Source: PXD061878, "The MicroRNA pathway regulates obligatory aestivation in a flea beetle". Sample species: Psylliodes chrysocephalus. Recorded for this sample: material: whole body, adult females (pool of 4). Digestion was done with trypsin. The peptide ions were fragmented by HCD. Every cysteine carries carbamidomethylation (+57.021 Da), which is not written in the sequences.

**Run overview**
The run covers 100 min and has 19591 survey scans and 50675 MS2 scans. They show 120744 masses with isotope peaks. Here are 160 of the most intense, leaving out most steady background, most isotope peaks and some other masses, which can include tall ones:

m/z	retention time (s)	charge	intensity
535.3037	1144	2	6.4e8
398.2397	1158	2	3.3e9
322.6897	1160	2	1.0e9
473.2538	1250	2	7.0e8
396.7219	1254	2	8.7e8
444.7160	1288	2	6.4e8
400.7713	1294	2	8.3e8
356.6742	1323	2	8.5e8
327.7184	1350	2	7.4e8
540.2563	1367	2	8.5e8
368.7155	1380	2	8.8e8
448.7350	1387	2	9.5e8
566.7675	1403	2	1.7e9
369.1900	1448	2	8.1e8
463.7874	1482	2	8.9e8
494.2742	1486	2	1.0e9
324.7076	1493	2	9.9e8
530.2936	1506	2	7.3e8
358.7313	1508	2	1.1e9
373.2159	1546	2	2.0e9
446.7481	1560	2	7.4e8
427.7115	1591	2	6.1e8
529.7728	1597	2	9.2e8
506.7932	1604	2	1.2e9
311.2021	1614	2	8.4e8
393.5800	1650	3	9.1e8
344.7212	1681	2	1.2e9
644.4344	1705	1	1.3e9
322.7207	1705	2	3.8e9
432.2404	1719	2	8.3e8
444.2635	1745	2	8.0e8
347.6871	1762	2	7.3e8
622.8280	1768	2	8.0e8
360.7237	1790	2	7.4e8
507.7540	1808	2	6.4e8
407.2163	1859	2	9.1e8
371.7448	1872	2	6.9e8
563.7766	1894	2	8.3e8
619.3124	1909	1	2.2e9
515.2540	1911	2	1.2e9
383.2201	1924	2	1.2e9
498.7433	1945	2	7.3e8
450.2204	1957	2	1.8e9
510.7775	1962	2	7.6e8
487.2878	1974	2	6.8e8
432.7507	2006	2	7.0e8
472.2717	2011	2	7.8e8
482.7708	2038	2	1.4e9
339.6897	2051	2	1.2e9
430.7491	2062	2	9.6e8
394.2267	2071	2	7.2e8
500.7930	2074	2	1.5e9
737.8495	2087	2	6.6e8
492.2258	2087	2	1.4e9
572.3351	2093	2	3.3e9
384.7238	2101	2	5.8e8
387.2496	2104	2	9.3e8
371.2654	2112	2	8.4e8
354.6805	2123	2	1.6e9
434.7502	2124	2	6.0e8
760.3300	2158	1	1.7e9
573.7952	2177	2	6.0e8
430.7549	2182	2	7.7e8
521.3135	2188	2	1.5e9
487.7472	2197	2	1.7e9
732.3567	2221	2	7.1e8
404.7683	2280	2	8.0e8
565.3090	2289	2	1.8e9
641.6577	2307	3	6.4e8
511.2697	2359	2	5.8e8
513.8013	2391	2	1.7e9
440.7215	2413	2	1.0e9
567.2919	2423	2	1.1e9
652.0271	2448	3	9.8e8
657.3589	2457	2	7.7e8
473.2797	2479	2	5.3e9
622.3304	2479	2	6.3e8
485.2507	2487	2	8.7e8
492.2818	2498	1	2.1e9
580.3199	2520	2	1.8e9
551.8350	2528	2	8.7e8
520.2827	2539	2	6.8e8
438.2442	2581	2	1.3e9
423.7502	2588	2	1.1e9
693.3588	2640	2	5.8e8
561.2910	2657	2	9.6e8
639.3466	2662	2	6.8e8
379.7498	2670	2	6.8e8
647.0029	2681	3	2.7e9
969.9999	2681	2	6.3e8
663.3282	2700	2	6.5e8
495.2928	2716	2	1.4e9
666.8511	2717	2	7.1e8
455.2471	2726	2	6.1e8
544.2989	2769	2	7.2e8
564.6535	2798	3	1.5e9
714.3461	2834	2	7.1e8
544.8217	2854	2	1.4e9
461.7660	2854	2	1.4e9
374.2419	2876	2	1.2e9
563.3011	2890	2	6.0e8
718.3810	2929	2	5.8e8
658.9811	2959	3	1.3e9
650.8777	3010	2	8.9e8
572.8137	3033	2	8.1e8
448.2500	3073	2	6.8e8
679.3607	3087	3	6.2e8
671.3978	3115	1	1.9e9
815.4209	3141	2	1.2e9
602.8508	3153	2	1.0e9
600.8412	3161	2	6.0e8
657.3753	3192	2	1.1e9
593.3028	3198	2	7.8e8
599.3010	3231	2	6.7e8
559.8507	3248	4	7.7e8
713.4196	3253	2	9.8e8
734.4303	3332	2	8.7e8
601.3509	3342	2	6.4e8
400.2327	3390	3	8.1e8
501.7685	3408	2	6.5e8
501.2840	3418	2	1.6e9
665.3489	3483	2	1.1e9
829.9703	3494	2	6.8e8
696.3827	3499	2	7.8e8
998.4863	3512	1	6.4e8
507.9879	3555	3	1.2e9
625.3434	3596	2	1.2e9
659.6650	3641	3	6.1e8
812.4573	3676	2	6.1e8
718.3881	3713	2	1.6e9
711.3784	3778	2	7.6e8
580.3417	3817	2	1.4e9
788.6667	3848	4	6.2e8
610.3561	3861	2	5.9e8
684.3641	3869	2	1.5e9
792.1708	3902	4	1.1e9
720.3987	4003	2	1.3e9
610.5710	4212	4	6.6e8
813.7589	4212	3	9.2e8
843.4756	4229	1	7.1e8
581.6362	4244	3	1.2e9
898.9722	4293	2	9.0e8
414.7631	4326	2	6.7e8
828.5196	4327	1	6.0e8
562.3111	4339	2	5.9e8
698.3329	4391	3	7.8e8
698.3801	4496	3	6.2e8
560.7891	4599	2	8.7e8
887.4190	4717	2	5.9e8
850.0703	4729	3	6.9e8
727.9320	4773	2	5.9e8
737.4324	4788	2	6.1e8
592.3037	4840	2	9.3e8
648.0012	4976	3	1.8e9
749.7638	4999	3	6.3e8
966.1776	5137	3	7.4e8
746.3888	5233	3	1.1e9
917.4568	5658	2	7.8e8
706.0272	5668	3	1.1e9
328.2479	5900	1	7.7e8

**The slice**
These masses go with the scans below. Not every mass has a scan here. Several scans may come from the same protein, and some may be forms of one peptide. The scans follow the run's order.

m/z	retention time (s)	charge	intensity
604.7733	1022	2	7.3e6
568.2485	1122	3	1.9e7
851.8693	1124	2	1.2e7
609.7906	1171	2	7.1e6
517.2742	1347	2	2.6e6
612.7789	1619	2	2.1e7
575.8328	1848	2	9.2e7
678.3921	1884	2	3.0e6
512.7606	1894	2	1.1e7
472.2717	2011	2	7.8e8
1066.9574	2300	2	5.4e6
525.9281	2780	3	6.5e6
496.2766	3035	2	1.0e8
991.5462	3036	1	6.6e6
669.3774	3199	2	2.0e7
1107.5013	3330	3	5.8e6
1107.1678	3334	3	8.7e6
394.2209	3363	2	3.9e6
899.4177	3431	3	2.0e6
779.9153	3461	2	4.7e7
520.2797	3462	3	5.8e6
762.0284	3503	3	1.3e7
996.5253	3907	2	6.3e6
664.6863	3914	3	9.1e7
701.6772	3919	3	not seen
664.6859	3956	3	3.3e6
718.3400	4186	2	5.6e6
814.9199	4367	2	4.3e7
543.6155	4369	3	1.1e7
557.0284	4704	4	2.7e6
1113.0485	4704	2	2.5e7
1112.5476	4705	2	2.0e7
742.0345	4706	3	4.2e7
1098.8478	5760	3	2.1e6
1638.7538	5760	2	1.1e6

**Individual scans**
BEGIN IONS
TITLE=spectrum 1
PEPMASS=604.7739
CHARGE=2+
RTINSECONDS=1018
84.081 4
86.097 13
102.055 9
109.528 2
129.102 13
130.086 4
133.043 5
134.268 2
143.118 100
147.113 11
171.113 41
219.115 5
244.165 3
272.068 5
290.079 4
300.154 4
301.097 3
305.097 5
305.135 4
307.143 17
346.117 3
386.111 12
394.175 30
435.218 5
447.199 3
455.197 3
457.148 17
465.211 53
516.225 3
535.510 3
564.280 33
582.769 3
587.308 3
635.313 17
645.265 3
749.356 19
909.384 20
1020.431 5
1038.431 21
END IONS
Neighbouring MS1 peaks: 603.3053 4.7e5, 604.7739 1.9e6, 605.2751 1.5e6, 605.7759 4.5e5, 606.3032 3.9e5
Peak annotations: 147.113 [y1] | 307.143 [y2] | 394.175 [y3] | 465.211 [y4] | 564.280 [y5] | 635.313 [y6] | 749.356 [y7] | 909.384 [y8] | 455.197 [y8(2+)] | 1038.431 [y9] | 171.113 [b2] | 300.154 [b3] | 645.265 [b6] | 129.102 [y1-H2O] | 130.086 [y1-NH3] | 447.199 [y4-H2O] | 1020.431 [y9-H2O] | 143.118 [a2] | 272.068 [internal-EC-H2O] | 290.079 [internal-EC] | 346.117 [internal-CNA] | 84.081 [Imm-K-NH3] | 86.097 [Imm-L/I] | 102.055 [Imm-E] | 133.043 [Imm-C(cam)]
Putative peptide: GIECNAVASCK (secure, 99%)
From: NodB homology domain-containing protein (PSYICH_LOCUS74, A0A9P0CCV0)

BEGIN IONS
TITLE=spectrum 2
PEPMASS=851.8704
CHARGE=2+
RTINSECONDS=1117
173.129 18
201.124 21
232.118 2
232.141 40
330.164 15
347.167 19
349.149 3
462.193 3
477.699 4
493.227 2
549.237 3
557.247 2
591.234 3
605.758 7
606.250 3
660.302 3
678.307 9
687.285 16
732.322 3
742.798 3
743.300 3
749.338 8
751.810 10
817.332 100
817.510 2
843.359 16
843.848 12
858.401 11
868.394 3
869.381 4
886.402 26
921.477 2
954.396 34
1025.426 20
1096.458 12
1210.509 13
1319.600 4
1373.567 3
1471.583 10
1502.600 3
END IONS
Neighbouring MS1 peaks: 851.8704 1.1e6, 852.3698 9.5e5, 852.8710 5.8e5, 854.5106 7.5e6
Peak annotations: 232.141 [y2] | 347.167 [y3] | 462.193 [y4] | 591.234 [y5] | 817.332 [y7] | 954.396 [y8] | 477.699 [y8(2+)] | 1025.426 [y9] | 1096.458 [y10] | 1210.509 [y11] | 605.758 [y11(2+)] | 1373.567 [y12] | 687.285 [y12(2+)] | 1502.600 [y13] | 751.810 [y13(2+)] | 201.124 [b2] | 330.164 [b3] | 493.227 [b4] | 678.307 [b6] | 749.338 [b7] | 886.402 [b8] | 1471.583 [b13] | 742.798 [y13-H2O(2+)] | 743.300 [y13-NH3(2+)] | 660.302 [b6-H2O] | 732.322 [b7-NH3] | 868.394 [b8-H2O] | 869.381 [b8-NH3] | 173.129 [a2] | 843.359 [p-NH3(2+)] | 349.149 [internal-YNA]
Putative peptide: SLEYNAAHPEEDDGR (secure, 99%)
From: Uncharacterized protein (PSYICH_LOCUS6100, A0A9P0G9E7)

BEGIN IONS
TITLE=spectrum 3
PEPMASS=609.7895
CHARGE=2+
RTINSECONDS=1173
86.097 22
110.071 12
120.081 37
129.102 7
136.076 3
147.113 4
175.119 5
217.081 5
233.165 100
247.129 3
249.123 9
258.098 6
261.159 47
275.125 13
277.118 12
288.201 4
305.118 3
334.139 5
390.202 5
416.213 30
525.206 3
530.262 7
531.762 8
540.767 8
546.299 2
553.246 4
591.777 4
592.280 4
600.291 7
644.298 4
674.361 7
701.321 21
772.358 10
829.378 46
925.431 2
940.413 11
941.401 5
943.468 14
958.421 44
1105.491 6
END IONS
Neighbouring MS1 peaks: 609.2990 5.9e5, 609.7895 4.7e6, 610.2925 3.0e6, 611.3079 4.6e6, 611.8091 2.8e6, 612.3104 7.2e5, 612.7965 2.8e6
Peak annotations: 147.113 [y1] | 416.213 [y4] | 644.298 [y6] | 701.321 [y7] | 772.358 [y8] | 829.378 [y9] | 958.421 [y10] | 1105.491 [y11] | 553.246 [y11(2+)] | 261.159 [b2] | 390.202 [b3] | 129.102 [y1-H2O] | 941.401 [y10-NH3] | 940.413 [b10-NH3] | 233.165 [a2] | 249.123 [internal-FE-CO] | 277.118 [internal-FE] | 334.139 [internal-FEG] | 86.097 [Imm-L/I] | 120.081 [Imm-F]
Putative peptide: LFEGAGNNPGDK (secure, 99%)
From: Uncharacterized protein (PSYICH_LOCUS2717, A0A9P0CF01)

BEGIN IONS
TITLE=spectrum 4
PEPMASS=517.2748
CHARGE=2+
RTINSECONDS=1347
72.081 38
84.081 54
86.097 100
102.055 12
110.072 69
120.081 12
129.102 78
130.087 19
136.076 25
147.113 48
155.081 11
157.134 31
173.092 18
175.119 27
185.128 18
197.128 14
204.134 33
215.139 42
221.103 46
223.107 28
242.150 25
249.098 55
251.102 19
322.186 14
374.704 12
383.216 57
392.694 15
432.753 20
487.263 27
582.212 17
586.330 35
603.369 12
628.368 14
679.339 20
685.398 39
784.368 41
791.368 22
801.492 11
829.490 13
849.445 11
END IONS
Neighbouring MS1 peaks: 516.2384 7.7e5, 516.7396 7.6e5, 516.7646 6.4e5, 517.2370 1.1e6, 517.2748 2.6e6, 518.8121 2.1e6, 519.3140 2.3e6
Peak annotations: 147.113 [y1] | 603.369 [y5] | 129.102 [y1-H2O] | 130.087 [y1-NH3] | 102.055 [a1] | 173.092 [a2] | 84.081 [Imm-K-NH3] | 86.097 [Imm-L/I]
Putative peptide: EATEETLIK (probable, 90%)
From: NodB homology domain-containing protein (PSYICH_LOCUS74, A0A9P0CCV0)
Probably mixed in: KLETGVHVVVGTPGR (3+), giving 175.119 [y1] | 487.263 [y5] | 586.330 [y6] | 628.368 [b6] | 685.398 [y7]

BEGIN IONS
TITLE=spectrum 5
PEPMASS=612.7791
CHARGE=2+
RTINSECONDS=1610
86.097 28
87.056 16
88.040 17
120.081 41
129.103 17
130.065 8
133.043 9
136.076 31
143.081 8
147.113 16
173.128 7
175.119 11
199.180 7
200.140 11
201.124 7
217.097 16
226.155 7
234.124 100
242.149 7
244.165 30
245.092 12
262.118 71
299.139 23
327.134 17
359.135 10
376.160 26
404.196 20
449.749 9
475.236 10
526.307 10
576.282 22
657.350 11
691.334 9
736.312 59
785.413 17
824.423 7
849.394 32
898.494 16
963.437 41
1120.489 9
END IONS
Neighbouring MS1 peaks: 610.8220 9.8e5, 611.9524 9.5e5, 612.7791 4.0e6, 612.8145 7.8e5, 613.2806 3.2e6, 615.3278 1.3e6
Peak annotations: 147.113 [y1] | 244.165 [y2] | 404.196 [y3] | 475.236 [y4] | 576.282 [y5] | 736.312 [y6] | 849.394 [y7] | 963.437 [y8] | 262.118 [b2] | 376.160 [b3] | 129.103 [y1-H2O] | 226.155 [y2-H2O] | 245.092 [b2-NH3] | 359.135 [b3-NH3] | 87.056 [a1] | 234.124 [a2] | 86.097 [Imm-L/I] | 120.081 [Imm-F] | 133.043 [Imm-C(cam)]
Putative peptide: NFNICTACPK (secure, 99%)
From: NodB homology domain-containing protein (PSYICH_LOCUS74, A0A9P0CCV0)

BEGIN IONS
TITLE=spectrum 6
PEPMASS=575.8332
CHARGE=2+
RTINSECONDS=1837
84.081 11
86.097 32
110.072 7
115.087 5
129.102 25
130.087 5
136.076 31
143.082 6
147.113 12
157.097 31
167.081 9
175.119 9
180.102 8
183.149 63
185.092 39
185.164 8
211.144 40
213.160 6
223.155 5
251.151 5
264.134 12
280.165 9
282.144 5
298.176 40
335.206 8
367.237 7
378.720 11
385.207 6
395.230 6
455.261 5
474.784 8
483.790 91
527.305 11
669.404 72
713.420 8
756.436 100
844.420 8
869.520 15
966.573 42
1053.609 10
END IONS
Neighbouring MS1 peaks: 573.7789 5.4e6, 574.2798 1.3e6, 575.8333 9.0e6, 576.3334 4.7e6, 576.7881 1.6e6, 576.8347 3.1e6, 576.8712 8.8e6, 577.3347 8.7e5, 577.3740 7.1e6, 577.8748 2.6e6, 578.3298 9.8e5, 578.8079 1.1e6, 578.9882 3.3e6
Peak annotations: 175.119 [y1] | 669.404 [y6] | 335.206 [y6(2+)] | 756.436 [y7] | 378.720 [y7(2+)] | 869.520 [y8] | 966.573 [y9] | 483.790 [y9(2+)] | 1053.609 [y10] | 527.305 [y10(2+)] | 185.092 [b2] | 282.144 [b3] | 395.230 [b4] | 474.784 [y9-H2O(2+)] | 167.081 [b2-H2O] | 264.134 [b3-H2O] | 157.097 [a2] | 367.237 [a4] | 183.149 [internal-PI-CO] | 185.164 [internal-IV-CO] | 211.144 [internal-PI] | 213.160 [internal-IV] | 280.165 [internal-SPI-H2O] | 298.176 [internal-SPI] | 385.207 [internal-SPIS] | 86.097 [Imm-L/I]
Putative peptide: PSPISPGQIVR (secure, 99%)
From: Uncharacterized protein (PSYICH_LOCUS6100, A0A9P0G9E7)

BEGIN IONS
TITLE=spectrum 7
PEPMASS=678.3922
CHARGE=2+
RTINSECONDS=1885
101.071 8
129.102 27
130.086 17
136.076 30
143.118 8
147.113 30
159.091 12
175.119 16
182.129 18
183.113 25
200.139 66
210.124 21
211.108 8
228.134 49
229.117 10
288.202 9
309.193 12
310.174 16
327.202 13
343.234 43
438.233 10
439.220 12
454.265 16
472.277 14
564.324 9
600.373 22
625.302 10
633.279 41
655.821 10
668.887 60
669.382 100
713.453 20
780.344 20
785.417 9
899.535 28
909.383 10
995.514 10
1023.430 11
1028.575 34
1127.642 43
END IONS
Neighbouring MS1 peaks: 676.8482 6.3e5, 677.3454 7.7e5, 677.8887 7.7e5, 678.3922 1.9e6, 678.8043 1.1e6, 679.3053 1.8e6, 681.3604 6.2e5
Peak annotations: 147.113 [y1] | 343.234 [y3] | 472.277 [y4] | 600.373 [y5] | 713.453 [y6] | 899.535 [y7] | 1028.575 [y8] | 1127.642 [y9] | 564.324 [y9(2+)] | 228.134 [b2] | 327.202 [b3] | 129.102 [y1-H2O] | 130.086 [y1-NH3] | 454.265 [y4-H2O] | 210.124 [b2-H2O] | 211.108 [b2-NH3] | 309.193 [b3-H2O] | 310.174 [b3-NH3] | 438.233 [b4-H2O] | 439.220 [b4-NH3] | 625.302 [b5-NH3] | 995.514 [b8-NH3] | 101.071 [a1] | 200.139 [a2] | 668.887 [p-H2O(2+)] | 669.382 [p-NH3(2+)] | 229.117 [internal-VE] | 159.091 [Imm-W]
Putative peptide: QVVEWIKEPVK with an M+1 precursor (secure, 99%)
From: NodB homology domain-containing protein (PSYICH_LOCUS74, A0A9P0CCV0)

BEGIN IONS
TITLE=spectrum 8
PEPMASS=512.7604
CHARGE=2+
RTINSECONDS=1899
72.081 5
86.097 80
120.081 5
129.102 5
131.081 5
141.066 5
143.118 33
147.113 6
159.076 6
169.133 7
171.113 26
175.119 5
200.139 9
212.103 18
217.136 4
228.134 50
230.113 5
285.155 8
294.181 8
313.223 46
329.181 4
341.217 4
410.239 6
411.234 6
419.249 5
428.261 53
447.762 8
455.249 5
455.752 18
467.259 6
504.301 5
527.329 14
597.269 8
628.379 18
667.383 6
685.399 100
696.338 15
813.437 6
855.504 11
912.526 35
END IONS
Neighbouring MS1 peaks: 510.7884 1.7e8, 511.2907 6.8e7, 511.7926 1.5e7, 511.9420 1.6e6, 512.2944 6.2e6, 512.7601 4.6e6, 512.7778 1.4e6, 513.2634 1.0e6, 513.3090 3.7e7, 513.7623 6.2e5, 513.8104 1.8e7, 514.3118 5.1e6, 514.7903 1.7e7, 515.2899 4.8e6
Peak annotations: nothing assigned
Putative peptide: no confident match

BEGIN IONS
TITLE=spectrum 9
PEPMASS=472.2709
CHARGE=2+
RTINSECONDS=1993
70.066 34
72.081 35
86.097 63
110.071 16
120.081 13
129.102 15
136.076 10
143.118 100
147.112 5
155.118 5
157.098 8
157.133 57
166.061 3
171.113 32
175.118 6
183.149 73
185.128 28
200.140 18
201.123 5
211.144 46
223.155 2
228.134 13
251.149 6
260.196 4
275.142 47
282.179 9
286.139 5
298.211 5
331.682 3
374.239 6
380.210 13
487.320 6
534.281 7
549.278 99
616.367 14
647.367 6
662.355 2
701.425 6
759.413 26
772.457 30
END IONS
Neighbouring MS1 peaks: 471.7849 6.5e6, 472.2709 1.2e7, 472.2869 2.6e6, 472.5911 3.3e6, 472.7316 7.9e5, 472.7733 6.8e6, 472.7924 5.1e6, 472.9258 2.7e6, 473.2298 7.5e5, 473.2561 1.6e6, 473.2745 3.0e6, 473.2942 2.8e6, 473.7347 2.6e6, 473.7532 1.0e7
Peak annotations: 175.118 [y1] | 549.278 [y5] | 275.142 [y5(2+)] | 662.355 [y6] | 331.682 [y6(2+)] | 759.413 [y7] | 380.210 [y7(2+)] | 185.128 [b2] | 282.179 [b3] | 157.133 [a2] | 183.149 [internal-LP-CO] | 211.144 [internal-LP] | 70.066 [Imm-P] | 86.097 [Imm-L/I] | 136.076 [Imm-Y]
Putative peptide: ALPLPGGYR (uncertain, 55%)
From: Uncharacterized protein (PSYICH_LOCUS6100, A0A9P0G9E7), if the peptide is right
Probably mixed in: AVGVELNLK (2+), giving 147.112 [y1] | 171.113 [b2] | 228.134 [b3] | 260.196 [y2] | 374.239 [y3] | 487.320 [y4] | 616.367 [y5] | 772.457 [y7]

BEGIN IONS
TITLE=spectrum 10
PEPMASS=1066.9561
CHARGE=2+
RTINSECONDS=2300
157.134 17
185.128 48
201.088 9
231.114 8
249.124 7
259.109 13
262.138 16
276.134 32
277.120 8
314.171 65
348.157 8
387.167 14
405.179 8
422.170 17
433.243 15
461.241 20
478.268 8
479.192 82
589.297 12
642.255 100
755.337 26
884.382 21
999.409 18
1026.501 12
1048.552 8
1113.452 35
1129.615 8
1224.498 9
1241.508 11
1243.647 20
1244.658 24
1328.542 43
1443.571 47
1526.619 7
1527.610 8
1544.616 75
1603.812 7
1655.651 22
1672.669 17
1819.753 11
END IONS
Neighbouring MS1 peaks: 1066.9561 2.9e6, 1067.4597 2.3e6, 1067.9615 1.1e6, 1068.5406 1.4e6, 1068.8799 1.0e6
Peak annotations: 262.138 [y2] | 422.170 [y3] | 479.192 [y4] | 642.255 [y5] | 755.337 [y6] | 884.382 [y7] | 999.409 [y8] | 1113.452 [y9] | 1241.508 [y10] | 1328.542 [y11] | 1443.571 [y12] | 1544.616 [y13] | 1672.669 [y14] | 1819.753 [y15] | 185.128 [b2] | 314.171 [b3] | 461.241 [b4] | 589.297 [b5] | 1526.619 [y13-H2O] | 1655.651 [y14-NH3] | 157.134 [a2] | 433.243 [a4] | 201.088 [internal-AE] | 249.124 [internal-EF-CO] | 259.109 [internal-EF-H2O] | 276.134 [internal-FQ] | 277.120 [internal-EF] | 348.157 [internal-AEF] | 387.167 [internal-EFQ-H2O] | 405.179 [internal-EFQ] | 1527.610 [y13-H2O+i]
Putative peptide: LAEFQTDSQNDEIYGCDK (secure, 99%)
From: NodB homology domain-containing protein (PSYICH_LOCUS74, A0A9P0CCV0)

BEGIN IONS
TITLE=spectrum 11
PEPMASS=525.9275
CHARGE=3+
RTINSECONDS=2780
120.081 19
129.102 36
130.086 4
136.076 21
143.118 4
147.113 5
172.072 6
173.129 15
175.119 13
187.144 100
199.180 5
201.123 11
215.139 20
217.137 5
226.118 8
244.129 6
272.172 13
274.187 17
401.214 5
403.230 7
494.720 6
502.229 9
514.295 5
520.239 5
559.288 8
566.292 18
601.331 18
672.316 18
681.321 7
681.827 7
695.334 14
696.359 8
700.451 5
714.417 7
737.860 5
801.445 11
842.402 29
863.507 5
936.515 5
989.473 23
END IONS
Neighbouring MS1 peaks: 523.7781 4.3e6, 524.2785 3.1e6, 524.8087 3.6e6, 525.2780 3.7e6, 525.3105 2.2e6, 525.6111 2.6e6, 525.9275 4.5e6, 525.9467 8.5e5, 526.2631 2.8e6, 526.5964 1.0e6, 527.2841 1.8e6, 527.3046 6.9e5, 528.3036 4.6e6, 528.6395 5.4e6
Peak annotations: 175.119 [y1] | 274.187 [y2] | 403.230 [y3] | 566.292 [y4] | 695.334 [y5] | 842.402 [y6] | 989.473 [y7] | 559.288 [y8(2+)] | 681.321 [y10(2+)] | 737.860 [y11(2+)] | 215.139 [b2] | 672.316 [y10-H2O(2+)] | 187.144 [a2] | 244.129 [internal-DK] | 520.239 [internal-EDKF] | 120.081 [Imm-F] | 136.076 [Imm-Y] | 681.827 [y10(2+)+i]
Putative peptide: TLEDKFFEYEVR (secure, 99%)
From: Uncharacterized protein (PSYICH_LOCUS2717, A0A9P0CF01)

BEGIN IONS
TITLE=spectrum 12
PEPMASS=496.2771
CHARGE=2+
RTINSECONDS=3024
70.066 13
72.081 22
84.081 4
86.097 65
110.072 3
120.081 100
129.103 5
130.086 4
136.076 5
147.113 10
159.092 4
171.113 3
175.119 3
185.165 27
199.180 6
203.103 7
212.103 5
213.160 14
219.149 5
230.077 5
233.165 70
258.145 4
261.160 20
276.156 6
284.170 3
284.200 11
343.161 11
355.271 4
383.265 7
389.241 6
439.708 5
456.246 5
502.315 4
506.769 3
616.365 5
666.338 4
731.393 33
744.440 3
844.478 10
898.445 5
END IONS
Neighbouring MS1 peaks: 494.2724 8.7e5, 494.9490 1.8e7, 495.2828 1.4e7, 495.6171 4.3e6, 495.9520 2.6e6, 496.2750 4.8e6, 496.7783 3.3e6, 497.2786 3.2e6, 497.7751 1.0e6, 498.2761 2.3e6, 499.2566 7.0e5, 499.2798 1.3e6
Peak annotations: 147.113 [y1] | 276.156 [y2] | 389.241 [y3] | 616.365 [y5] | 731.393 [y6] | 844.478 [y7] | 261.160 [b2] | 129.103 [y1-H2O] | 130.086 [y1-NH3] | 258.145 [y2-H2O] | 233.165 [a2] | 230.077 [internal-DN] | 343.161 [internal-LDN] | 456.246 [internal-LDNL] | 84.081 [Imm-K-NH3] | 86.097 [Imm-L/I] | 120.081 [Imm-F]
Putative peptide: FLDNLLEK (secure, 99%)
From: NodB homology domain-containing protein (PSYICH_LOCUS74, A0A9P0CCV0)

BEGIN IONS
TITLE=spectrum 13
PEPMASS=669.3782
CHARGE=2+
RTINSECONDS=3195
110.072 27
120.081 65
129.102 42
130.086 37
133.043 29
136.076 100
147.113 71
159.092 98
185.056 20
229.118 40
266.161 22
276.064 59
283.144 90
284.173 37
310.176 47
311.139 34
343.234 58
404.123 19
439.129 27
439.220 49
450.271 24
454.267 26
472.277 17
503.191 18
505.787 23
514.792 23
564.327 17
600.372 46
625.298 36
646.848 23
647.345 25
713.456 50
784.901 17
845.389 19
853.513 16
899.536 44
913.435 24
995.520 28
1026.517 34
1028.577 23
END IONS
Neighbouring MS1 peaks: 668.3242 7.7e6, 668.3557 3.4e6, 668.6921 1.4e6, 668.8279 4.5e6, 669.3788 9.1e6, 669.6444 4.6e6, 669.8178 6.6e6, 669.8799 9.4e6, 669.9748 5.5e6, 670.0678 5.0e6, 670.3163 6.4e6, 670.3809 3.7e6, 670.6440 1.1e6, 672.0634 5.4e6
Peak annotations: 147.113 [y1] | 343.234 [y3] | 472.277 [y4] | 600.372 [y5] | 713.456 [y6] | 899.536 [y7] | 450.271 [y7(2+)] | 1028.577 [y8] | 514.792 [y8(2+)] | 564.327 [y9(2+)] | 310.176 [b3] | 439.220 [b4] | 625.298 [b5] | 995.520 [b8] | 129.102 [y1-H2O] | 130.086 [y1-NH3] | 454.267 [y4-H2O] | 505.787 [y8-H2O(2+)] | 229.118 [internal-VE] | 159.092 [Imm-W]
Putative peptide: [-17.0265]-QVVEWIKEPVK (secure, 99%)
From: NodB homology domain-containing protein (PSYICH_LOCUS74, A0A9P0CCV0)

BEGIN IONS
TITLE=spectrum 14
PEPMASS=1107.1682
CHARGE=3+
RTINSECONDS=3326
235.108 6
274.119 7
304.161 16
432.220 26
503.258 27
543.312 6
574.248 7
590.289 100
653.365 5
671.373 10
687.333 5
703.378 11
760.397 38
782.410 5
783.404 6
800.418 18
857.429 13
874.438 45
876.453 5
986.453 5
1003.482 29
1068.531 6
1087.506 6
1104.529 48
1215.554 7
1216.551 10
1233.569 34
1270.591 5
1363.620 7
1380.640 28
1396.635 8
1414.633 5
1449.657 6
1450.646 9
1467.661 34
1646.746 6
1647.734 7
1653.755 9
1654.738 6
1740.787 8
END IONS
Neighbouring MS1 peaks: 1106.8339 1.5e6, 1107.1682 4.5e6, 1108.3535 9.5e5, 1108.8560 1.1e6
Peak annotations: 304.161 [y2] | 432.220 [y3] | 503.258 [y4] | 590.289 [y5] | 703.378 [y6] | 760.397 [y7] | 874.438 [y8] | 1003.482 [y9] | 1104.529 [y10] | 1233.569 [y11] | 1380.640 [y12] | 1467.661 [y13] | 1653.755 [y14] | 1740.787 [y15] | 543.312 [b5] | 671.373 [b6] | 800.418 [b7] | 857.429 [b8] | 1068.531 [b10] | 1270.591 [b12] | 1414.633 [b14] | 986.453 [y9-NH3] | 1087.506 [y10-NH3] | 1215.554 [y11-H2O] | 1216.551 [y11-NH3] | 1363.620 [y12-NH3] | 1449.657 [y13-H2O] | 1450.646 [y13-NH3] | 653.365 [b6-H2O] | 782.410 [b7-H2O] | 1396.635 [b14-H2O] | 1646.746 [b16-H2O] | 235.108 [internal-SF] | 274.119 [internal-SW]
Putative peptide: IISQTQEGPNSDGSYSWSFETENGISAQER with an M+2 precursor (secure, 99%)
From: Uncharacterized protein (PSYICH_LOCUS6100, A0A9P0G9E7)

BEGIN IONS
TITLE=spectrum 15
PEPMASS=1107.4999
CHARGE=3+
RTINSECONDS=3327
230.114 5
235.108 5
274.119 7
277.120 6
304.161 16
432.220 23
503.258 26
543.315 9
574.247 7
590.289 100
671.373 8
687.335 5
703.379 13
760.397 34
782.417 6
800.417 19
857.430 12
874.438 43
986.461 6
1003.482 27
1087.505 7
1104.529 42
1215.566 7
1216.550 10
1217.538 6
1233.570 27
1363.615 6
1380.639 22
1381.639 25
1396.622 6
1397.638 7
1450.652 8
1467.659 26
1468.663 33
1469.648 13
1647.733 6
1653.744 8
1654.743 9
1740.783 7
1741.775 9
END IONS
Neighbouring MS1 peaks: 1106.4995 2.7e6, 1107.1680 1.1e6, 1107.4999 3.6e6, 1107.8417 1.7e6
Peak annotations: 304.161 [y2] | 432.220 [y3] | 503.258 [y4] | 590.289 [y5] | 703.379 [y6] | 760.397 [y7] | 874.438 [y8] | 1003.482 [y9] | 1104.529 [y10] | 1233.570 [y11] | 1380.639 [y12] | 1467.659 [y13] | 1653.744 [y14] | 1740.783 [y15] | 543.315 [b5] | 671.373 [b6] | 800.417 [b7] | 857.430 [b8] | 986.461 [y9-NH3] | 1087.505 [y10-NH3] | 1215.566 [y11-H2O] | 1216.550 [y11-NH3] | 1363.615 [y12-NH3] | 1450.652 [y13-NH3] | 230.114 [internal-QT] | 235.108 [internal-SF] | 274.119 [internal-SW] | 277.120 [internal-FE] | 1381.639 [y12+i] | 1468.663 [y13+i] | 1654.743 [y14+i] | 1741.775 [y15+i]
Putative peptide: IISQTQEGPNSDGSYSWSFETENGISAQER with an M+3 precursor (probable, 85%); else IISQTQEGPN[+0.9840]SDGSYSWSFETENGISAQER with an M+2 precursor (outside chance, 15%)
A deamidated peptide is hard to tell from a heavier isotope of the unmodified one.
From: Uncharacterized protein (PSYICH_LOCUS6100, A0A9P0G9E7)

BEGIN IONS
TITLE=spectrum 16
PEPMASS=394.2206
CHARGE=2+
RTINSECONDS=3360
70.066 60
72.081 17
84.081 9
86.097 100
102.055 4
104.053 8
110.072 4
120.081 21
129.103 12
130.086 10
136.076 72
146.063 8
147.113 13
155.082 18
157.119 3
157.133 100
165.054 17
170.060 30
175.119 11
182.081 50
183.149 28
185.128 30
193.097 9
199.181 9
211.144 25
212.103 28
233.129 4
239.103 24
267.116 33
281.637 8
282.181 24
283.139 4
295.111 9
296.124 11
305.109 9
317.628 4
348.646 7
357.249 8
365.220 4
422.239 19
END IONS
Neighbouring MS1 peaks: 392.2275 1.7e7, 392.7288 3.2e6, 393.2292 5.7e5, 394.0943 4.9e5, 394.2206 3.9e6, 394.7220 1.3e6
Peak annotations: 182.081 [y1] | 239.103 [y2] | 296.124 [y3] | 185.128 [b2] | 282.181 [b3] | 157.133 [a2] | 155.082 [internal-PG] | 183.149 [internal-LP-CO] | 211.144 [internal-LP] | 212.103 [internal-PGG] | 365.220 [internal-PLPG] | 422.239 [internal-PLPGG] | 70.066 [Imm-P] | 86.097 [Imm-L/I] | 136.076 [Imm-Y]
Putative peptide: ALPLPGGY (probable, 95%)
From: Uncharacterized protein (PSYICH_LOCUS6100, A0A9P0G9E7)

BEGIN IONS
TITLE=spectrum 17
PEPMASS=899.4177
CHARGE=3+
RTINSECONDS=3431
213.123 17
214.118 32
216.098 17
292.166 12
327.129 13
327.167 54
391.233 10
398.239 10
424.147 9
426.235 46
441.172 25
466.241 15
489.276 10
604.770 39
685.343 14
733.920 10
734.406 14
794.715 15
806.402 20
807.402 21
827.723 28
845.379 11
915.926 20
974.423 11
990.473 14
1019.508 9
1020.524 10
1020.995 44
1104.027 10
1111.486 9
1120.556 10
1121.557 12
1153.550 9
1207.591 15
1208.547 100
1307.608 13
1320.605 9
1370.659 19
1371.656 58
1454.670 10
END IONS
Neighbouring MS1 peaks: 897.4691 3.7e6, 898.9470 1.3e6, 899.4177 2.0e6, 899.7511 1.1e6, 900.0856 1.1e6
Peak annotations: 466.241 [y3] | 845.379 [y6] | 974.423 [y7] | 1111.486 [y8] | 604.770 [y9(2+)] | 1307.608 [y10] | 1454.670 [y11] | 915.926 [y15(2+)] | 1020.995 [y17(2+)] | 827.723 [y21(3+)] | 216.098 [b2] | 327.129 [internal-NPD] | 441.172 [internal-NPDN]
Putative peptide: TNPDNNPIGATFFVPHEYTDYQR (probable, 90%)
From: NodB homology domain-containing protein (PSYICH_LOCUS74, A0A9P0CCV0)

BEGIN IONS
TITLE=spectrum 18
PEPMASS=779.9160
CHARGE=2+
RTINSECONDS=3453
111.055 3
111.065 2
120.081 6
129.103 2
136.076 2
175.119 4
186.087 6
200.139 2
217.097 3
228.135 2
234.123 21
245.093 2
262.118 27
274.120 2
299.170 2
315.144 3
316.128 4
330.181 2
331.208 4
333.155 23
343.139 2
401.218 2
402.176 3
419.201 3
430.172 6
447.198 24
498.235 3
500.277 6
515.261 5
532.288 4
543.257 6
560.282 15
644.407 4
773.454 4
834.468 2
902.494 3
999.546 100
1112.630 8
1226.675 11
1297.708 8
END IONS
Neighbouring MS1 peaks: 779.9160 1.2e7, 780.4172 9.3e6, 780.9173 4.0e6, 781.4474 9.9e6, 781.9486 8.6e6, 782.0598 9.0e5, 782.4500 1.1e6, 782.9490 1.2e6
Peak annotations: 175.119 [y1] | 331.208 [y3] | 644.407 [y6] | 773.454 [y7] | 902.494 [y8] | 999.546 [y9] | 500.277 [y9(2+)] | 1112.630 [y10] | 1226.675 [y11] | 1297.708 [y12] | 262.118 [b2] | 333.155 [b3] | 447.198 [b4] | 560.282 [b5] | 245.093 [b2-NH3] | 315.144 [b3-H2O] | 316.128 [b3-NH3] | 430.172 [b4-NH3] | 543.257 [b5-NH3] | 234.123 [a2] | 419.201 [a4] | 532.288 [a5] | 186.087 [internal-AN] | 200.139 [internal-NI-CO] | 228.135 [internal-NI] | 299.170 [internal-ANI] | 120.081 [Imm-F]
Putative peptide: NFANIPEESIIGVR (secure, 99%)
From: NodB homology domain-containing protein (PSYICH_LOCUS74, A0A9P0CCV0)

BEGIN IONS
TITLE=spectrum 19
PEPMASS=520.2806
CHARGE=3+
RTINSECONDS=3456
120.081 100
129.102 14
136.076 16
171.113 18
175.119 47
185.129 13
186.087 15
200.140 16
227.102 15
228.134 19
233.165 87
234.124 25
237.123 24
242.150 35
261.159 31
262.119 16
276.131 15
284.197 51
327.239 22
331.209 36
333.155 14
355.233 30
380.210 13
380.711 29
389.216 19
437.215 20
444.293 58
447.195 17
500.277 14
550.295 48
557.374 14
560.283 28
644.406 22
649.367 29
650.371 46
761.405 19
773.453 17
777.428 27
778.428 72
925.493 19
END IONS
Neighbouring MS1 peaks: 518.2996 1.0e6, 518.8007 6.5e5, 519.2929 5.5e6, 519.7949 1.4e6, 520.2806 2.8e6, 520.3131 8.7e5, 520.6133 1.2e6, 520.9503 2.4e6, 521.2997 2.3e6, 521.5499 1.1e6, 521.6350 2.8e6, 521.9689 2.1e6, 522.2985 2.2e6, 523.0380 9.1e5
The same neutral mass as scan 18, in a different charge state and at about the same time. The peaks in common include that scan's b3, b4, b5, y1, y3, y6, y7 and y9(2+).
Peak annotations: 175.119 [y1] | 331.209 [y3] | 444.293 [y4] | 557.374 [y5] | 644.406 [y6] | 773.453 [y7] | 500.277 [y9(2+)] | 262.119 [b2] | 333.155 [b3] | 447.195 [b4] | 560.283 [b5] | 234.124 [a2] | 284.197 [internal-IIG] | 120.081 [Imm-F]
Putative peptide: NFANIPEESIIGVR (secure, 99%)
From: NodB homology domain-containing protein (PSYICH_LOCUS74, A0A9P0CCV0)

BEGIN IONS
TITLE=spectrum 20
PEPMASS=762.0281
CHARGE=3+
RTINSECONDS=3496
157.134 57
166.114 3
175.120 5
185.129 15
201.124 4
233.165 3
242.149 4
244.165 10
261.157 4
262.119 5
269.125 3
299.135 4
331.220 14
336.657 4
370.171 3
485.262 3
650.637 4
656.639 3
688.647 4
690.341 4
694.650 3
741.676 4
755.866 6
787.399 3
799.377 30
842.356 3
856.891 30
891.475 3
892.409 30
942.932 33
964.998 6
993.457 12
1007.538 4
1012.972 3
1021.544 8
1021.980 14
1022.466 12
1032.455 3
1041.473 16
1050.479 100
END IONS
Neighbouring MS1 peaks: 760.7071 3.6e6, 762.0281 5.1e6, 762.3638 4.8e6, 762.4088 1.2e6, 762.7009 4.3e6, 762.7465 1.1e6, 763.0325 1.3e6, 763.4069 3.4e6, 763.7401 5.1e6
Peak annotations: 175.120 [y1] | 331.220 [y2] | 166.114 [y2(2+)] | 690.341 [y11(2+)] | 755.866 [y12(2+)] | 799.377 [y13(2+)] | 856.891 [y14(2+)] | 892.409 [y15(2+)] | 942.932 [y16(2+)] | 993.457 [y17(2+)] | 1050.479 [y19(2+)] | 185.129 [b2] | 242.149 [b3] | 1012.972 [y18-H2O(2+)] | 1041.473 [y19-H2O(2+)] | 157.134 [a2]
Putative peptide: AIGGTTADSMCEILAFEADRR (secure, 99%)
From: Uncharacterized protein (PSYICH_LOCUS2717, A0A9P0CF01)

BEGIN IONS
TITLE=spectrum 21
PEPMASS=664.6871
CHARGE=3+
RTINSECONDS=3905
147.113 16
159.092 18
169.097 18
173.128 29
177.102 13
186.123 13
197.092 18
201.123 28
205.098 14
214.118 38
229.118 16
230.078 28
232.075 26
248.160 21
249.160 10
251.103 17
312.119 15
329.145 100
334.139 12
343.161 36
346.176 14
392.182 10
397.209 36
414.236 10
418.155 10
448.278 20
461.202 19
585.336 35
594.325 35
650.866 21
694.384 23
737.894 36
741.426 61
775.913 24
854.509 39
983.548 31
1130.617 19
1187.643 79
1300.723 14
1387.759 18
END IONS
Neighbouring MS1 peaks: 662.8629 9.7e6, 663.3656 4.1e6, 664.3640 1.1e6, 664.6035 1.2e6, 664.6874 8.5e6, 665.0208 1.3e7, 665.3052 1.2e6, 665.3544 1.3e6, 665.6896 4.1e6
Peak annotations: 147.113 [y1] | 248.160 [y2] | 448.278 [y4] | 585.336 [y5] | 741.426 [y7] | 854.509 [y8] | 983.548 [y9] | 1130.617 [y10] | 1187.643 [y11] | 594.325 [y11(2+)] | 1300.723 [y12] | 650.866 [y12(2+)] | 1387.759 [y13] | 694.384 [y13(2+)] | 775.913 [y14(2+)] | 214.118 [b2] | 329.145 [b3] | 197.092 [b2-NH3] | 312.119 [b3-NH3] | 186.123 [a2] | 173.128 [internal-SI-CO] | 177.102 [internal-GF-CO] | 201.123 [internal-SI] | 205.098 [internal-GF] | 229.118 [internal-DL] | 230.078 [internal-ND] | 251.103 [internal-YS] | 334.139 [internal-GFE] | 343.161 [internal-NDL] | 392.182 [internal-DLY]
Putative peptide: VNDLYSIGFEIGVHSITK (secure, 99%)
From: NodB homology domain-containing protein (PSYICH_LOCUS74, A0A9P0CCV0)

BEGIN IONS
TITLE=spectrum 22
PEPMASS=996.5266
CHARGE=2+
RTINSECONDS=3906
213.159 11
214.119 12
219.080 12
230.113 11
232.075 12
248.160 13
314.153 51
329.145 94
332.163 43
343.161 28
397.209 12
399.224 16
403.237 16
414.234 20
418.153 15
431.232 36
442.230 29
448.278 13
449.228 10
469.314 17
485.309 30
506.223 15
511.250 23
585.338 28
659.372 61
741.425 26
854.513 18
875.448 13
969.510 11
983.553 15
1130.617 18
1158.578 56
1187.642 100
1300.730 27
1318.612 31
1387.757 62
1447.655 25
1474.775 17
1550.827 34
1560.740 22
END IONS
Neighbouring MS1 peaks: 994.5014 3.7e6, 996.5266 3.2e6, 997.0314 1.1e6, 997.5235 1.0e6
The same neutral mass as scan 21, at another charge and at about the same time. The peaks in common include scan 21's y5, y7, y8, y9, y10, y11, y12 and y13.
Peak annotations: 248.160 [y2] | 448.278 [y4] | 585.338 [y5] | 741.425 [y7] | 854.513 [y8] | 983.553 [y9] | 1130.617 [y10] | 1187.642 [y11] | 1300.730 [y12] | 1387.757 [y13] | 1550.827 [y14] | 214.119 [b2] | 329.145 [b3] | 442.230 [b4] | 414.234 [a4] | 343.161 [internal-NDL] | 399.224 [internal-EIGV] | 506.223 [internal-NDLY]
Putative peptide: VNDLYSIGFEIGVHSITK (secure, 99%)
From: NodB homology domain-containing protein (PSYICH_LOCUS74, A0A9P0CCV0)

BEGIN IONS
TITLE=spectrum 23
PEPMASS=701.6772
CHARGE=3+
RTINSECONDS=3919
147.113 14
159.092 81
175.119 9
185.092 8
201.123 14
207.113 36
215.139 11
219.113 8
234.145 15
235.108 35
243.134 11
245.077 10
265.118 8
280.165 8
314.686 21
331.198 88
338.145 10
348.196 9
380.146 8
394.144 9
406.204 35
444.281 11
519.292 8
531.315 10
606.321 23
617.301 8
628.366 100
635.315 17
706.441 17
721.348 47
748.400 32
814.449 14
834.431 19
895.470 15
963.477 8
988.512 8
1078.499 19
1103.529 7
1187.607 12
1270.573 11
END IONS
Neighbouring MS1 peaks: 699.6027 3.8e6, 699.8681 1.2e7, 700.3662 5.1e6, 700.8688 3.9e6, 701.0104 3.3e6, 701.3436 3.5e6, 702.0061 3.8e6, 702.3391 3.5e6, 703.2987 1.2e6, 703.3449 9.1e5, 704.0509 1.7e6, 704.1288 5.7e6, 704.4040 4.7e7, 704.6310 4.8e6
Peak annotations: 147.113 [y1] | 234.145 [y2] | 331.198 [y3] | 444.281 [y4] | 531.315 [y5] | 628.366 [y6] | 314.686 [y6(2+)] | 814.449 [y7] | 988.512 [y9] | 1103.529 [y10] | 235.108 [b2] | 348.196 [b3] | 207.113 [a2] | 185.092 [internal-PS] | 201.123 [internal-SL] | 215.139 [internal-LT] | 243.134 [internal-LE] | 265.118 [internal-TY] | 380.146 [internal-TYD] | 159.092 [Imm-W]
Putative peptide: AYLESGLTYDSSWPSLPSK with an M+2 precursor (secure, 99%)
From: NodB homology domain-containing protein (PSYICH_LOCUS74, A0A9P0CCV0)

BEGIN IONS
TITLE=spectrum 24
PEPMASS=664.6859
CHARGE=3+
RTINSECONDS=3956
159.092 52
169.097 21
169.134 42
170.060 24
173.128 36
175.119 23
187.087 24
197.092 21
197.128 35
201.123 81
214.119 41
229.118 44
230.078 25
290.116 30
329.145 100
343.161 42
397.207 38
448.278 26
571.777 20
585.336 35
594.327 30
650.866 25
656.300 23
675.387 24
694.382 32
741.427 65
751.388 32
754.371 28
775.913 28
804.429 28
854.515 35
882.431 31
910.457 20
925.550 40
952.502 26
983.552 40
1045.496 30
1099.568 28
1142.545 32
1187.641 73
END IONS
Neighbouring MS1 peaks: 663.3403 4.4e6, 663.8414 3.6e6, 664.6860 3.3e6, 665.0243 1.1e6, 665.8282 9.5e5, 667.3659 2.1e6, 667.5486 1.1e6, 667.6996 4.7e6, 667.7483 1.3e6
The same neutral mass as scan 22, in a different charge state. The peaks in common include that scan's b2, b3, y4, y5, y7, y8, y9 and y11.
Peak annotations: 448.278 [y4] | 585.336 [y5] | 741.427 [y7] | 854.515 [y8] | 983.552 [y9] | 1187.641 [y11] | 594.327 [y11(2+)] | 650.866 [y12(2+)] | 694.382 [y13(2+)] | 775.913 [y14(2+)] | 214.119 [b2] | 329.145 [b3] | 197.092 [b2-NH3] | 343.161 [internal-NDL]
Putative peptide: VNDLYSIGFEIGVHSITK (secure, 99%)
From: NodB homology domain-containing protein (PSYICH_LOCUS74, A0A9P0CCV0)

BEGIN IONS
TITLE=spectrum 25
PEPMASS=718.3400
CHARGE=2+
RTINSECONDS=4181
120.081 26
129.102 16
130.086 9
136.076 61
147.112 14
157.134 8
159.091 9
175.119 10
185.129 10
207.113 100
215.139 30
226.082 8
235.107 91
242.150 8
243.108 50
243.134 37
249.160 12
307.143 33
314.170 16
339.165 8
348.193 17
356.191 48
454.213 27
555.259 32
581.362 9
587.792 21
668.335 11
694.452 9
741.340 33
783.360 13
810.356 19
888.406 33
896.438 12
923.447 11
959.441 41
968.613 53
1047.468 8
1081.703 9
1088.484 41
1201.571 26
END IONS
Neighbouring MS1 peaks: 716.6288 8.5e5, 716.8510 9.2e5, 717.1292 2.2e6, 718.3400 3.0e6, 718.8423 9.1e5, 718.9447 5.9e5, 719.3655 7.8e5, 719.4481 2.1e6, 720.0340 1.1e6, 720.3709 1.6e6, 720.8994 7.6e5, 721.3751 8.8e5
Peak annotations: 147.112 [y1] | 307.143 [y2] | 454.213 [y3] | 555.259 [y4] | 741.340 [y5] | 888.406 [y6] | 959.441 [y7] | 1088.484 [y8] | 1201.571 [y9] | 235.107 [b2] | 348.193 [b3] | 129.102 [y1-H2O] | 130.086 [y1-NH3] | 207.113 [a2] | 215.139 [internal-LE-CO] | 243.134 [internal-LE] | 314.170 [internal-LEA] | 120.081 [Imm-F] | 136.076 [Imm-Y] | 159.091 [Imm-W]
Putative peptide: AYLEAFWTFCK (secure, 99%)
From: Uncharacterized protein (PSYICH_LOCUS2717, A0A9P0CF01)

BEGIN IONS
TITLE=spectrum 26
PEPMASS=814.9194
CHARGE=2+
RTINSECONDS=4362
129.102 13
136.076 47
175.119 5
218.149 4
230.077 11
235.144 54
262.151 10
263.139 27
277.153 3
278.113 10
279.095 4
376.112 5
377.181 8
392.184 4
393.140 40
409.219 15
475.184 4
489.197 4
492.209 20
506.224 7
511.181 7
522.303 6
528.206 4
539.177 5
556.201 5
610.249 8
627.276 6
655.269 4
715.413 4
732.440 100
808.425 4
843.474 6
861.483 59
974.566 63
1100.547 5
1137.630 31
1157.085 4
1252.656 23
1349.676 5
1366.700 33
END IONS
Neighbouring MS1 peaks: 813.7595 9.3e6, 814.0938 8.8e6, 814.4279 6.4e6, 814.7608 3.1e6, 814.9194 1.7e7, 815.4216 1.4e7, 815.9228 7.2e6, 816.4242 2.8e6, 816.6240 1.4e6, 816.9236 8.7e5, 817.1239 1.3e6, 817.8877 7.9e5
Peak annotations: 175.119 [y1] | 262.151 [y2] | 409.219 [y3] | 522.303 [y4] | 732.440 [y6] | 861.483 [y7] | 974.566 [y8] | 1137.630 [y9] | 1252.656 [y10] | 1366.700 [y11] | 263.139 [b2] | 377.181 [b3] | 492.209 [b4] | 655.269 [b5] | 715.413 [y6-NH3] | 843.474 [y7-H2O] | 475.184 [b4-NH3] | 1349.676 [b11-H2O] | 235.144 [a2] | 627.276 [a5] | 230.077 [internal-ND] | 277.153 [internal-YL] | 278.113 [internal-YN] | 279.095 [internal-DY] | 392.184 [internal-DYL] | 393.140 [internal-YND] | 506.224 [internal-NDYL] | 556.201 [internal-YNDY] | 136.076 [Imm-Y]
Putative peptide: VYNDYLEPLLFSR (secure, 99%)
From: NodB homology domain-containing protein (PSYICH_LOCUS74, A0A9P0CCV0)

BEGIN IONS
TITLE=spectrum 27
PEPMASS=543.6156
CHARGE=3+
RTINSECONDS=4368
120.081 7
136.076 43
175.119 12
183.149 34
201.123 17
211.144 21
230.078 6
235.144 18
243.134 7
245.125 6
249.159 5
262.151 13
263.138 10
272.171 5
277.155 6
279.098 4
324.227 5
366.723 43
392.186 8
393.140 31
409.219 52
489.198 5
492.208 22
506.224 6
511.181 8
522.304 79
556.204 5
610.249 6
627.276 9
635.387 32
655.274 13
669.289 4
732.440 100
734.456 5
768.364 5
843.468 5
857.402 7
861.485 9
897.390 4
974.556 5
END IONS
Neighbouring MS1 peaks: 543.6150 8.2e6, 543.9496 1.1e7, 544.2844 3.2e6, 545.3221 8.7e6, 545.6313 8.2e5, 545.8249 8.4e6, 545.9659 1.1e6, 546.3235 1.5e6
The same neutral mass as scan 26, in a different charge state and at about the same time. Shared peaks include scan 26's b4, b5, y1, y2, y3, y4, y6 and y7.
Peak annotations: 175.119 [y1] | 262.151 [y2] | 409.219 [y3] | 522.304 [y4] | 635.387 [y5] | 732.440 [y6] | 366.723 [y6(2+)] | 861.485 [y7] | 263.138 [b2] | 492.208 [b4] | 655.274 [b5] | 897.390 [b7] | 843.468 [y7-H2O] | 235.144 [a2] | 627.276 [a5] | 183.149 [internal-PL-CO] | 211.144 [internal-PL] | 230.078 [internal-ND] | 243.134 [internal-LE] | 249.159 [internal-YL-CO] | 277.155 [internal-YL] | 279.098 [internal-DY] | 324.227 [internal-PLL] | 393.140 [internal-YND] | 506.224 [internal-NDYL] | 556.204 [internal-YNDY] | 120.081 [Imm-F] | 136.076 [Imm-Y]
Putative peptide: VYNDYLEPLLFSR (secure, 99%)
From: NodB homology domain-containing protein (PSYICH_LOCUS74, A0A9P0CCV0)

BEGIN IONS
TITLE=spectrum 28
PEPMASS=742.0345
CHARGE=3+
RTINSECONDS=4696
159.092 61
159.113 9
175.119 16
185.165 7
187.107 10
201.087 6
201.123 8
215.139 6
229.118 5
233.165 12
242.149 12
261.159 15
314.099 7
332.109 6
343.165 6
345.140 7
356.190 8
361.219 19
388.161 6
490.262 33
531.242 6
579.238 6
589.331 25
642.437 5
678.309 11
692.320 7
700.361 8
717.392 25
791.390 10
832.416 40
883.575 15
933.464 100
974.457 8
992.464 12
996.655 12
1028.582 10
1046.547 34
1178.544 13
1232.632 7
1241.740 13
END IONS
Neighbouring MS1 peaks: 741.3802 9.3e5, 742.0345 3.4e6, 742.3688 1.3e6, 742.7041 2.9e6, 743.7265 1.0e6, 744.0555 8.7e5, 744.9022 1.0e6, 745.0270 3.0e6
Peak annotations: 175.119 [y1] | 361.219 [y3] | 490.262 [y4] | 589.331 [y5] | 717.392 [y6] | 832.416 [y7] | 933.464 [y8] | 1046.547 [y9] | 1232.632 [y10] | 187.107 [b2] | 531.242 [b6] | 678.309 [b7] | 791.390 [b8] | 992.464 [b10] | 1178.544 [b11] | 700.361 [y6-NH3] | 974.457 [b10-H2O] | 159.113 [a2] | 201.087 [internal-AE] | 201.123 [internal-IS] | 215.139 [internal-LT] | 229.118 [internal-VE] | 233.165 [internal-FI-CO] | 261.159 [internal-FI] | 345.140 [internal-TDQ] | 388.161 [internal-SNW] | 159.092 [Imm-W]
Putative peptide: VSGSAEFISNWLTDQVESVR (secure, 99%)
From: NodB homology domain-containing protein (PSYICH_LOCUS74, A0A9P0CCV0)

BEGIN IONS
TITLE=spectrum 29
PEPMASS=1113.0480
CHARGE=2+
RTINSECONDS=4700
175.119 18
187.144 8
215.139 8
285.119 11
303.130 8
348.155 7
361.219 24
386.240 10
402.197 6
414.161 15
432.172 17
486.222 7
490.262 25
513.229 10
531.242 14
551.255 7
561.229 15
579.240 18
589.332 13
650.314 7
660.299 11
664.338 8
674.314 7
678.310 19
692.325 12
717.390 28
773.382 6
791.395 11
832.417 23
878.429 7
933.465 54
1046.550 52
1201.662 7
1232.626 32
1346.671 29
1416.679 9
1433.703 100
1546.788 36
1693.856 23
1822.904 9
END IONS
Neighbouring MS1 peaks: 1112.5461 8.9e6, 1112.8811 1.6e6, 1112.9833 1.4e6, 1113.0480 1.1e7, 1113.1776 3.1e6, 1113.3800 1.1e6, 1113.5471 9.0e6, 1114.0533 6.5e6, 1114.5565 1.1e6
Peak annotations: 175.119 [y1] | 361.219 [y3] | 490.262 [y4] | 589.332 [y5] | 717.390 [y6] | 832.417 [y7] | 933.465 [y8] | 1046.550 [y9] | 1232.626 [y10] | 1346.671 [y11] | 1433.703 [y12] | 1546.788 [y13] | 1693.856 [y14] | 1822.904 [y15] | 402.197 [b5] | 531.242 [b6] | 678.310 [b7] | 791.395 [b8] | 878.429 [b9] | 1416.679 [y12-NH3] | 513.229 [b6-H2O] | 660.299 [b7-H2O] | 773.382 [b8-H2O] | 650.314 [a7] | 187.144 [internal-LT-CO] | 215.139 [internal-LT] | 303.130 [internal-SGSA] | 348.155 [internal-AEF]
Putative peptide: VSGSAEFISNWLTDQVESVR with an M+1 precursor (secure, 99%)
From: NodB homology domain-containing protein (PSYICH_LOCUS74, A0A9P0CCV0)

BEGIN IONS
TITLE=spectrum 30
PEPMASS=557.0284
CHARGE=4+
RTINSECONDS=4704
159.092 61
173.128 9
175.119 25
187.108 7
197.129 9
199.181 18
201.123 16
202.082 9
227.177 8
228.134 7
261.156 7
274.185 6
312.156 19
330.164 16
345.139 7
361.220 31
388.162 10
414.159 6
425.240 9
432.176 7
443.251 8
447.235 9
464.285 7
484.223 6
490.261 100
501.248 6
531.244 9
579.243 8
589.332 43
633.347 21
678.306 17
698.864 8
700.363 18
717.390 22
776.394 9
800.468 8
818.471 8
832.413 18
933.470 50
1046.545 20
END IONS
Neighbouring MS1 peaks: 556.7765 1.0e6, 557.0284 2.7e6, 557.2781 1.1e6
Peak annotations: 175.119 [y1] | 274.185 [y2] | 361.220 [y3] | 490.261 [y4] | 589.332 [y5] | 717.390 [y6] | 832.413 [y7] | 933.470 [y8] | 1046.545 [y9] | 187.108 [b2] | 531.244 [b6] | 678.306 [b7] | 700.363 [y6-NH3] | 173.128 [internal-IS-CO] | 201.123 [internal-IS] | 202.082 [internal-SN] | 228.134 [internal-QV] | 312.156 [internal-LTD-H2O] | 330.164 [internal-LTD] | 345.139 [internal-TDQ] | 388.162 [internal-SNW] | 501.248 [internal-ISNW] | 159.092 [Imm-W]
Putative peptide: VSGSAEFISNWLTDQVESVR with an M+1 precursor (secure, 98%)
From: NodB homology domain-containing protein (PSYICH_LOCUS74, A0A9P0CCV0)

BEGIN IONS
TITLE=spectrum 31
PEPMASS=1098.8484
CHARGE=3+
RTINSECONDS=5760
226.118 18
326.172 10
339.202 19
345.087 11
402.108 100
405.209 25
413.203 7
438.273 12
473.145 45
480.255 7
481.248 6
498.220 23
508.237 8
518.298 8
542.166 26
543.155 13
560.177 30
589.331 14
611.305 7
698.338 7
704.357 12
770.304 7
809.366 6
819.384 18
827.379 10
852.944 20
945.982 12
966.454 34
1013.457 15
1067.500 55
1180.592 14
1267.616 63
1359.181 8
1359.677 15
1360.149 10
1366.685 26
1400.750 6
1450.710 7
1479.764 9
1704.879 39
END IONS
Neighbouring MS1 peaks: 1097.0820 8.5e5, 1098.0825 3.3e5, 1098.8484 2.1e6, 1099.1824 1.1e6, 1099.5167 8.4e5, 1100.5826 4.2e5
Peak annotations: 405.209 [y3] | 518.298 [y4] | 589.331 [y5] | 704.357 [y6] | 819.384 [y7] | 966.454 [y8] | 1067.500 [y9] | 1180.592 [y10] | 1267.616 [y11] | 1366.685 [y12] | 1479.764 [y13] | 1704.879 [y15] | 852.944 [y15(2+)] | 945.982 [y16(2+)] | 1359.181 [y24(2+)] | 345.087 [b3-NH3] | 402.108 [b4-NH3] | 473.145 [b5-NH3] | 560.177 [b6-NH3] | 226.118 [internal-PQ] | 326.172 [internal-PLD] | 339.202 [internal-PQL] | 413.203 [internal-SPLD] | 438.273 [internal-PQLV] | 498.220 [internal-PLDGD] | 611.305 [internal-PLDGDL] | 1359.677 [y24(2+)+i]
Putative peptide: CSNGASPLDGDLSEWPQLVSLTFDDAITER with an M+1 precursor (uncertain, 60%); else CSN[+0.9840]GASPLDGDLSEWPQLVSLTFDDAITER (outside chance, 30%)
A deamidated peptide is hard to tell from a heavier isotope of the unmodified one.
From: NodB homology domain-containing protein (PSYICH_LOCUS74, A0A9P0CCV0)

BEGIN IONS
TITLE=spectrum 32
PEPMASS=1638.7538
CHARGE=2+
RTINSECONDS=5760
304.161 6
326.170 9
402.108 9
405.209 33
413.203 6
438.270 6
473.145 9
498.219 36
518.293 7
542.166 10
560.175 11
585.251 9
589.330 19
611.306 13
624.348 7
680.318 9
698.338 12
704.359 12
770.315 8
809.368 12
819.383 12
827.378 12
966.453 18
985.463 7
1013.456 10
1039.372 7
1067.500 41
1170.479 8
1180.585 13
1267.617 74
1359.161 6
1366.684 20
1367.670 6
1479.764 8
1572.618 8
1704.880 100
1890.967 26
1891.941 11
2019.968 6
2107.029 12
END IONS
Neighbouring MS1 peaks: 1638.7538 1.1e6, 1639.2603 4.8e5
Peak annotations: 304.161 [y2] | 405.209 [y3] | 518.293 [y4] | 589.330 [y5] | 704.359 [y6] | 819.383 [y7] | 966.453 [y8] | 1067.500 [y9] | 1180.585 [y10] | 1267.617 [y11] | 1366.684 [y12] | 1479.764 [y13] | 1704.880 [y15] | 1890.967 [y16] | 2107.029 [y18] | 1359.161 [y24(2+)] | 402.108 [b4] | 473.145 [b5] | 560.175 [b6] | 770.315 [b8] | 1170.479 [b12] | 1572.618 [b15] | 542.166 [b6-H2O] | 1039.372 [b11-H2O] | 326.170 [internal-PLD] | 413.203 [internal-SPLD] | 438.270 [internal-PQLV] | 498.219 [internal-PLDGD] | 611.306 [internal-PLDGDL]
Putative peptide: CSN[-17.0265]GASPLDGDLSEWPQLVSLTFDDAITER (favoured, 70%)
From: NodB homology domain-containing protein (PSYICH_LOCUS74, A0A9P0CCV0), if the peptide is right

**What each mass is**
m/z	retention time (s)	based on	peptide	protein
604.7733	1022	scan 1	GIECNAVASCK	NodB homology domain-containing protein (A0A9P0CCV0)
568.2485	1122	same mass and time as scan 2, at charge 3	SLEYNAAHPEEDDGR	Uncharacterized protein (A0A9P0G9E7)
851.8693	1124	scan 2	SLEYNAAHPEEDDGR	Uncharacterized protein (A0A9P0G9E7)
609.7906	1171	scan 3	LFEGAGNNPGDK	Uncharacterized protein (A0A9P0CF01)
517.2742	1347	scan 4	EATEETLIK	NodB homology domain-containing protein (A0A9P0CCV0)
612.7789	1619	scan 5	NFNICTACPK	NodB homology domain-containing protein (A0A9P0CCV0)
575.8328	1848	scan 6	PSPISPGQIVR	Uncharacterized protein (A0A9P0G9E7)
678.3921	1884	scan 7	QVVEWIKEPVK with an M+1 precursor	NodB homology domain-containing protein (A0A9P0CCV0)
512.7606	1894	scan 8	unknown	-
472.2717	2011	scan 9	ALPLPGGYR (uncertain)	Uncharacterized protein (A0A9P0G9E7), if the peptide is right
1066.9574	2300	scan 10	LAEFQTDSQNDEIYGCDK	NodB homology domain-containing protein (A0A9P0CCV0)
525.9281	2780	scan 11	TLEDKFFEYEVR	Uncharacterized protein (A0A9P0CF01)
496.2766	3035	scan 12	FLDNLLEK	NodB homology domain-containing protein (A0A9P0CCV0)
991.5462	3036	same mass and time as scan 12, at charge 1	FLDNLLEK	NodB homology domain-containing protein (A0A9P0CCV0)
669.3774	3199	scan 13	[-17.0265]-QVVEWIKEPVK	NodB homology domain-containing protein (A0A9P0CCV0)
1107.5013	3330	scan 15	IISQTQEGPNSDGSYSWSFETENGISAQER with an M+3 precursor	Uncharacterized protein (A0A9P0G9E7)
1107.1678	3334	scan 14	IISQTQEGPNSDGSYSWSFETENGISAQER with an M+2 precursor	Uncharacterized protein (A0A9P0G9E7)
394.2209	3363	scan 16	ALPLPGGY	Uncharacterized protein (A0A9P0G9E7)
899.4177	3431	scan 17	TNPDNNPIGATFFVPHEYTDYQR	NodB homology domain-containing protein (A0A9P0CCV0)
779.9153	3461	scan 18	NFANIPEESIIGVR	NodB homology domain-containing protein (A0A9P0CCV0)
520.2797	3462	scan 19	NFANIPEESIIGVR	NodB homology domain-containing protein (A0A9P0CCV0)
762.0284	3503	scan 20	AIGGTTADSMCEILAFEADRR	Uncharacterized protein (A0A9P0CF01)
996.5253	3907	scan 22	VNDLYSIGFEIGVHSITK	NodB homology domain-containing protein (A0A9P0CCV0)
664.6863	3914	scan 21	VNDLYSIGFEIGVHSITK	NodB homology domain-containing protein (A0A9P0CCV0)
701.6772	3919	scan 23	AYLESGLTYDSSWPSLPSK with an M+2 precursor	NodB homology domain-containing protein (A0A9P0CCV0)
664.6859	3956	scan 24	VNDLYSIGFEIGVHSITK	NodB homology domain-containing protein (A0A9P0CCV0)
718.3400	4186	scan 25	AYLEAFWTFCK	Uncharacterized protein (A0A9P0CF01)
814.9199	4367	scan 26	VYNDYLEPLLFSR	NodB homology domain-containing protein (A0A9P0CCV0)
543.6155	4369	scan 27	VYNDYLEPLLFSR	NodB homology domain-containing protein (A0A9P0CCV0)
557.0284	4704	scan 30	VSGSAEFISNWLTDQVESVR with an M+1 precursor	NodB homology domain-containing protein (A0A9P0CCV0)
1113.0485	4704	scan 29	VSGSAEFISNWLTDQVESVR with an M+1 precursor	NodB homology domain-containing protein (A0A9P0CCV0)
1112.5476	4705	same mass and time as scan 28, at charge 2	VSGSAEFISNWLTDQVESVR	NodB homology domain-containing protein (A0A9P0CCV0)
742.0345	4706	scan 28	VSGSAEFISNWLTDQVESVR	NodB homology domain-containing protein (A0A9P0CCV0)
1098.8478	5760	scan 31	CSNGASPLDGDLSEWPQLVSLTFDDAITER with an M+1 precursor (uncertain)	NodB homology domain-containing protein (A0A9P0CCV0)
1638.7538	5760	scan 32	CSN[-17.0265]GASPLDGDLSEWPQLVSLTFDDAITER (uncertain)	NodB homology domain-containing protein (A0A9P0CCV0), if the peptide is right

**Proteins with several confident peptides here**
- Scans 1, 4, 5, 7, 10, 12, 13, 17, 18, 19, 21, 22, 23, 24, 26, 27, 28, 29, 30 and 31: 13 peptides of NodB homology domain-containing protein (PSYICH_LOCUS74, A0A9P0CCV0). These scans cover residues 37-120, 129-137, 148-161, 175-193, 235-265, 294-301, 311-339 and 352-361 of its 372 residues. Scan 32 may belong here too.
- Scans 2, 6, 14, 15 and 16: 4 peptides of Uncharacterized protein (PSYICH_LOCUS6100, A0A9P0G9E7). These scans cover residues 20-60 and 116-138 of its 141 residues. Scan 9 may belong here too.
- Scans 3, 11, 20 and 25: 4 peptides of Uncharacterized protein (PSYICH_LOCUS2717, A0A9P0CF01). These scans cover residues 51-82 and 140-163 of its 214 residues.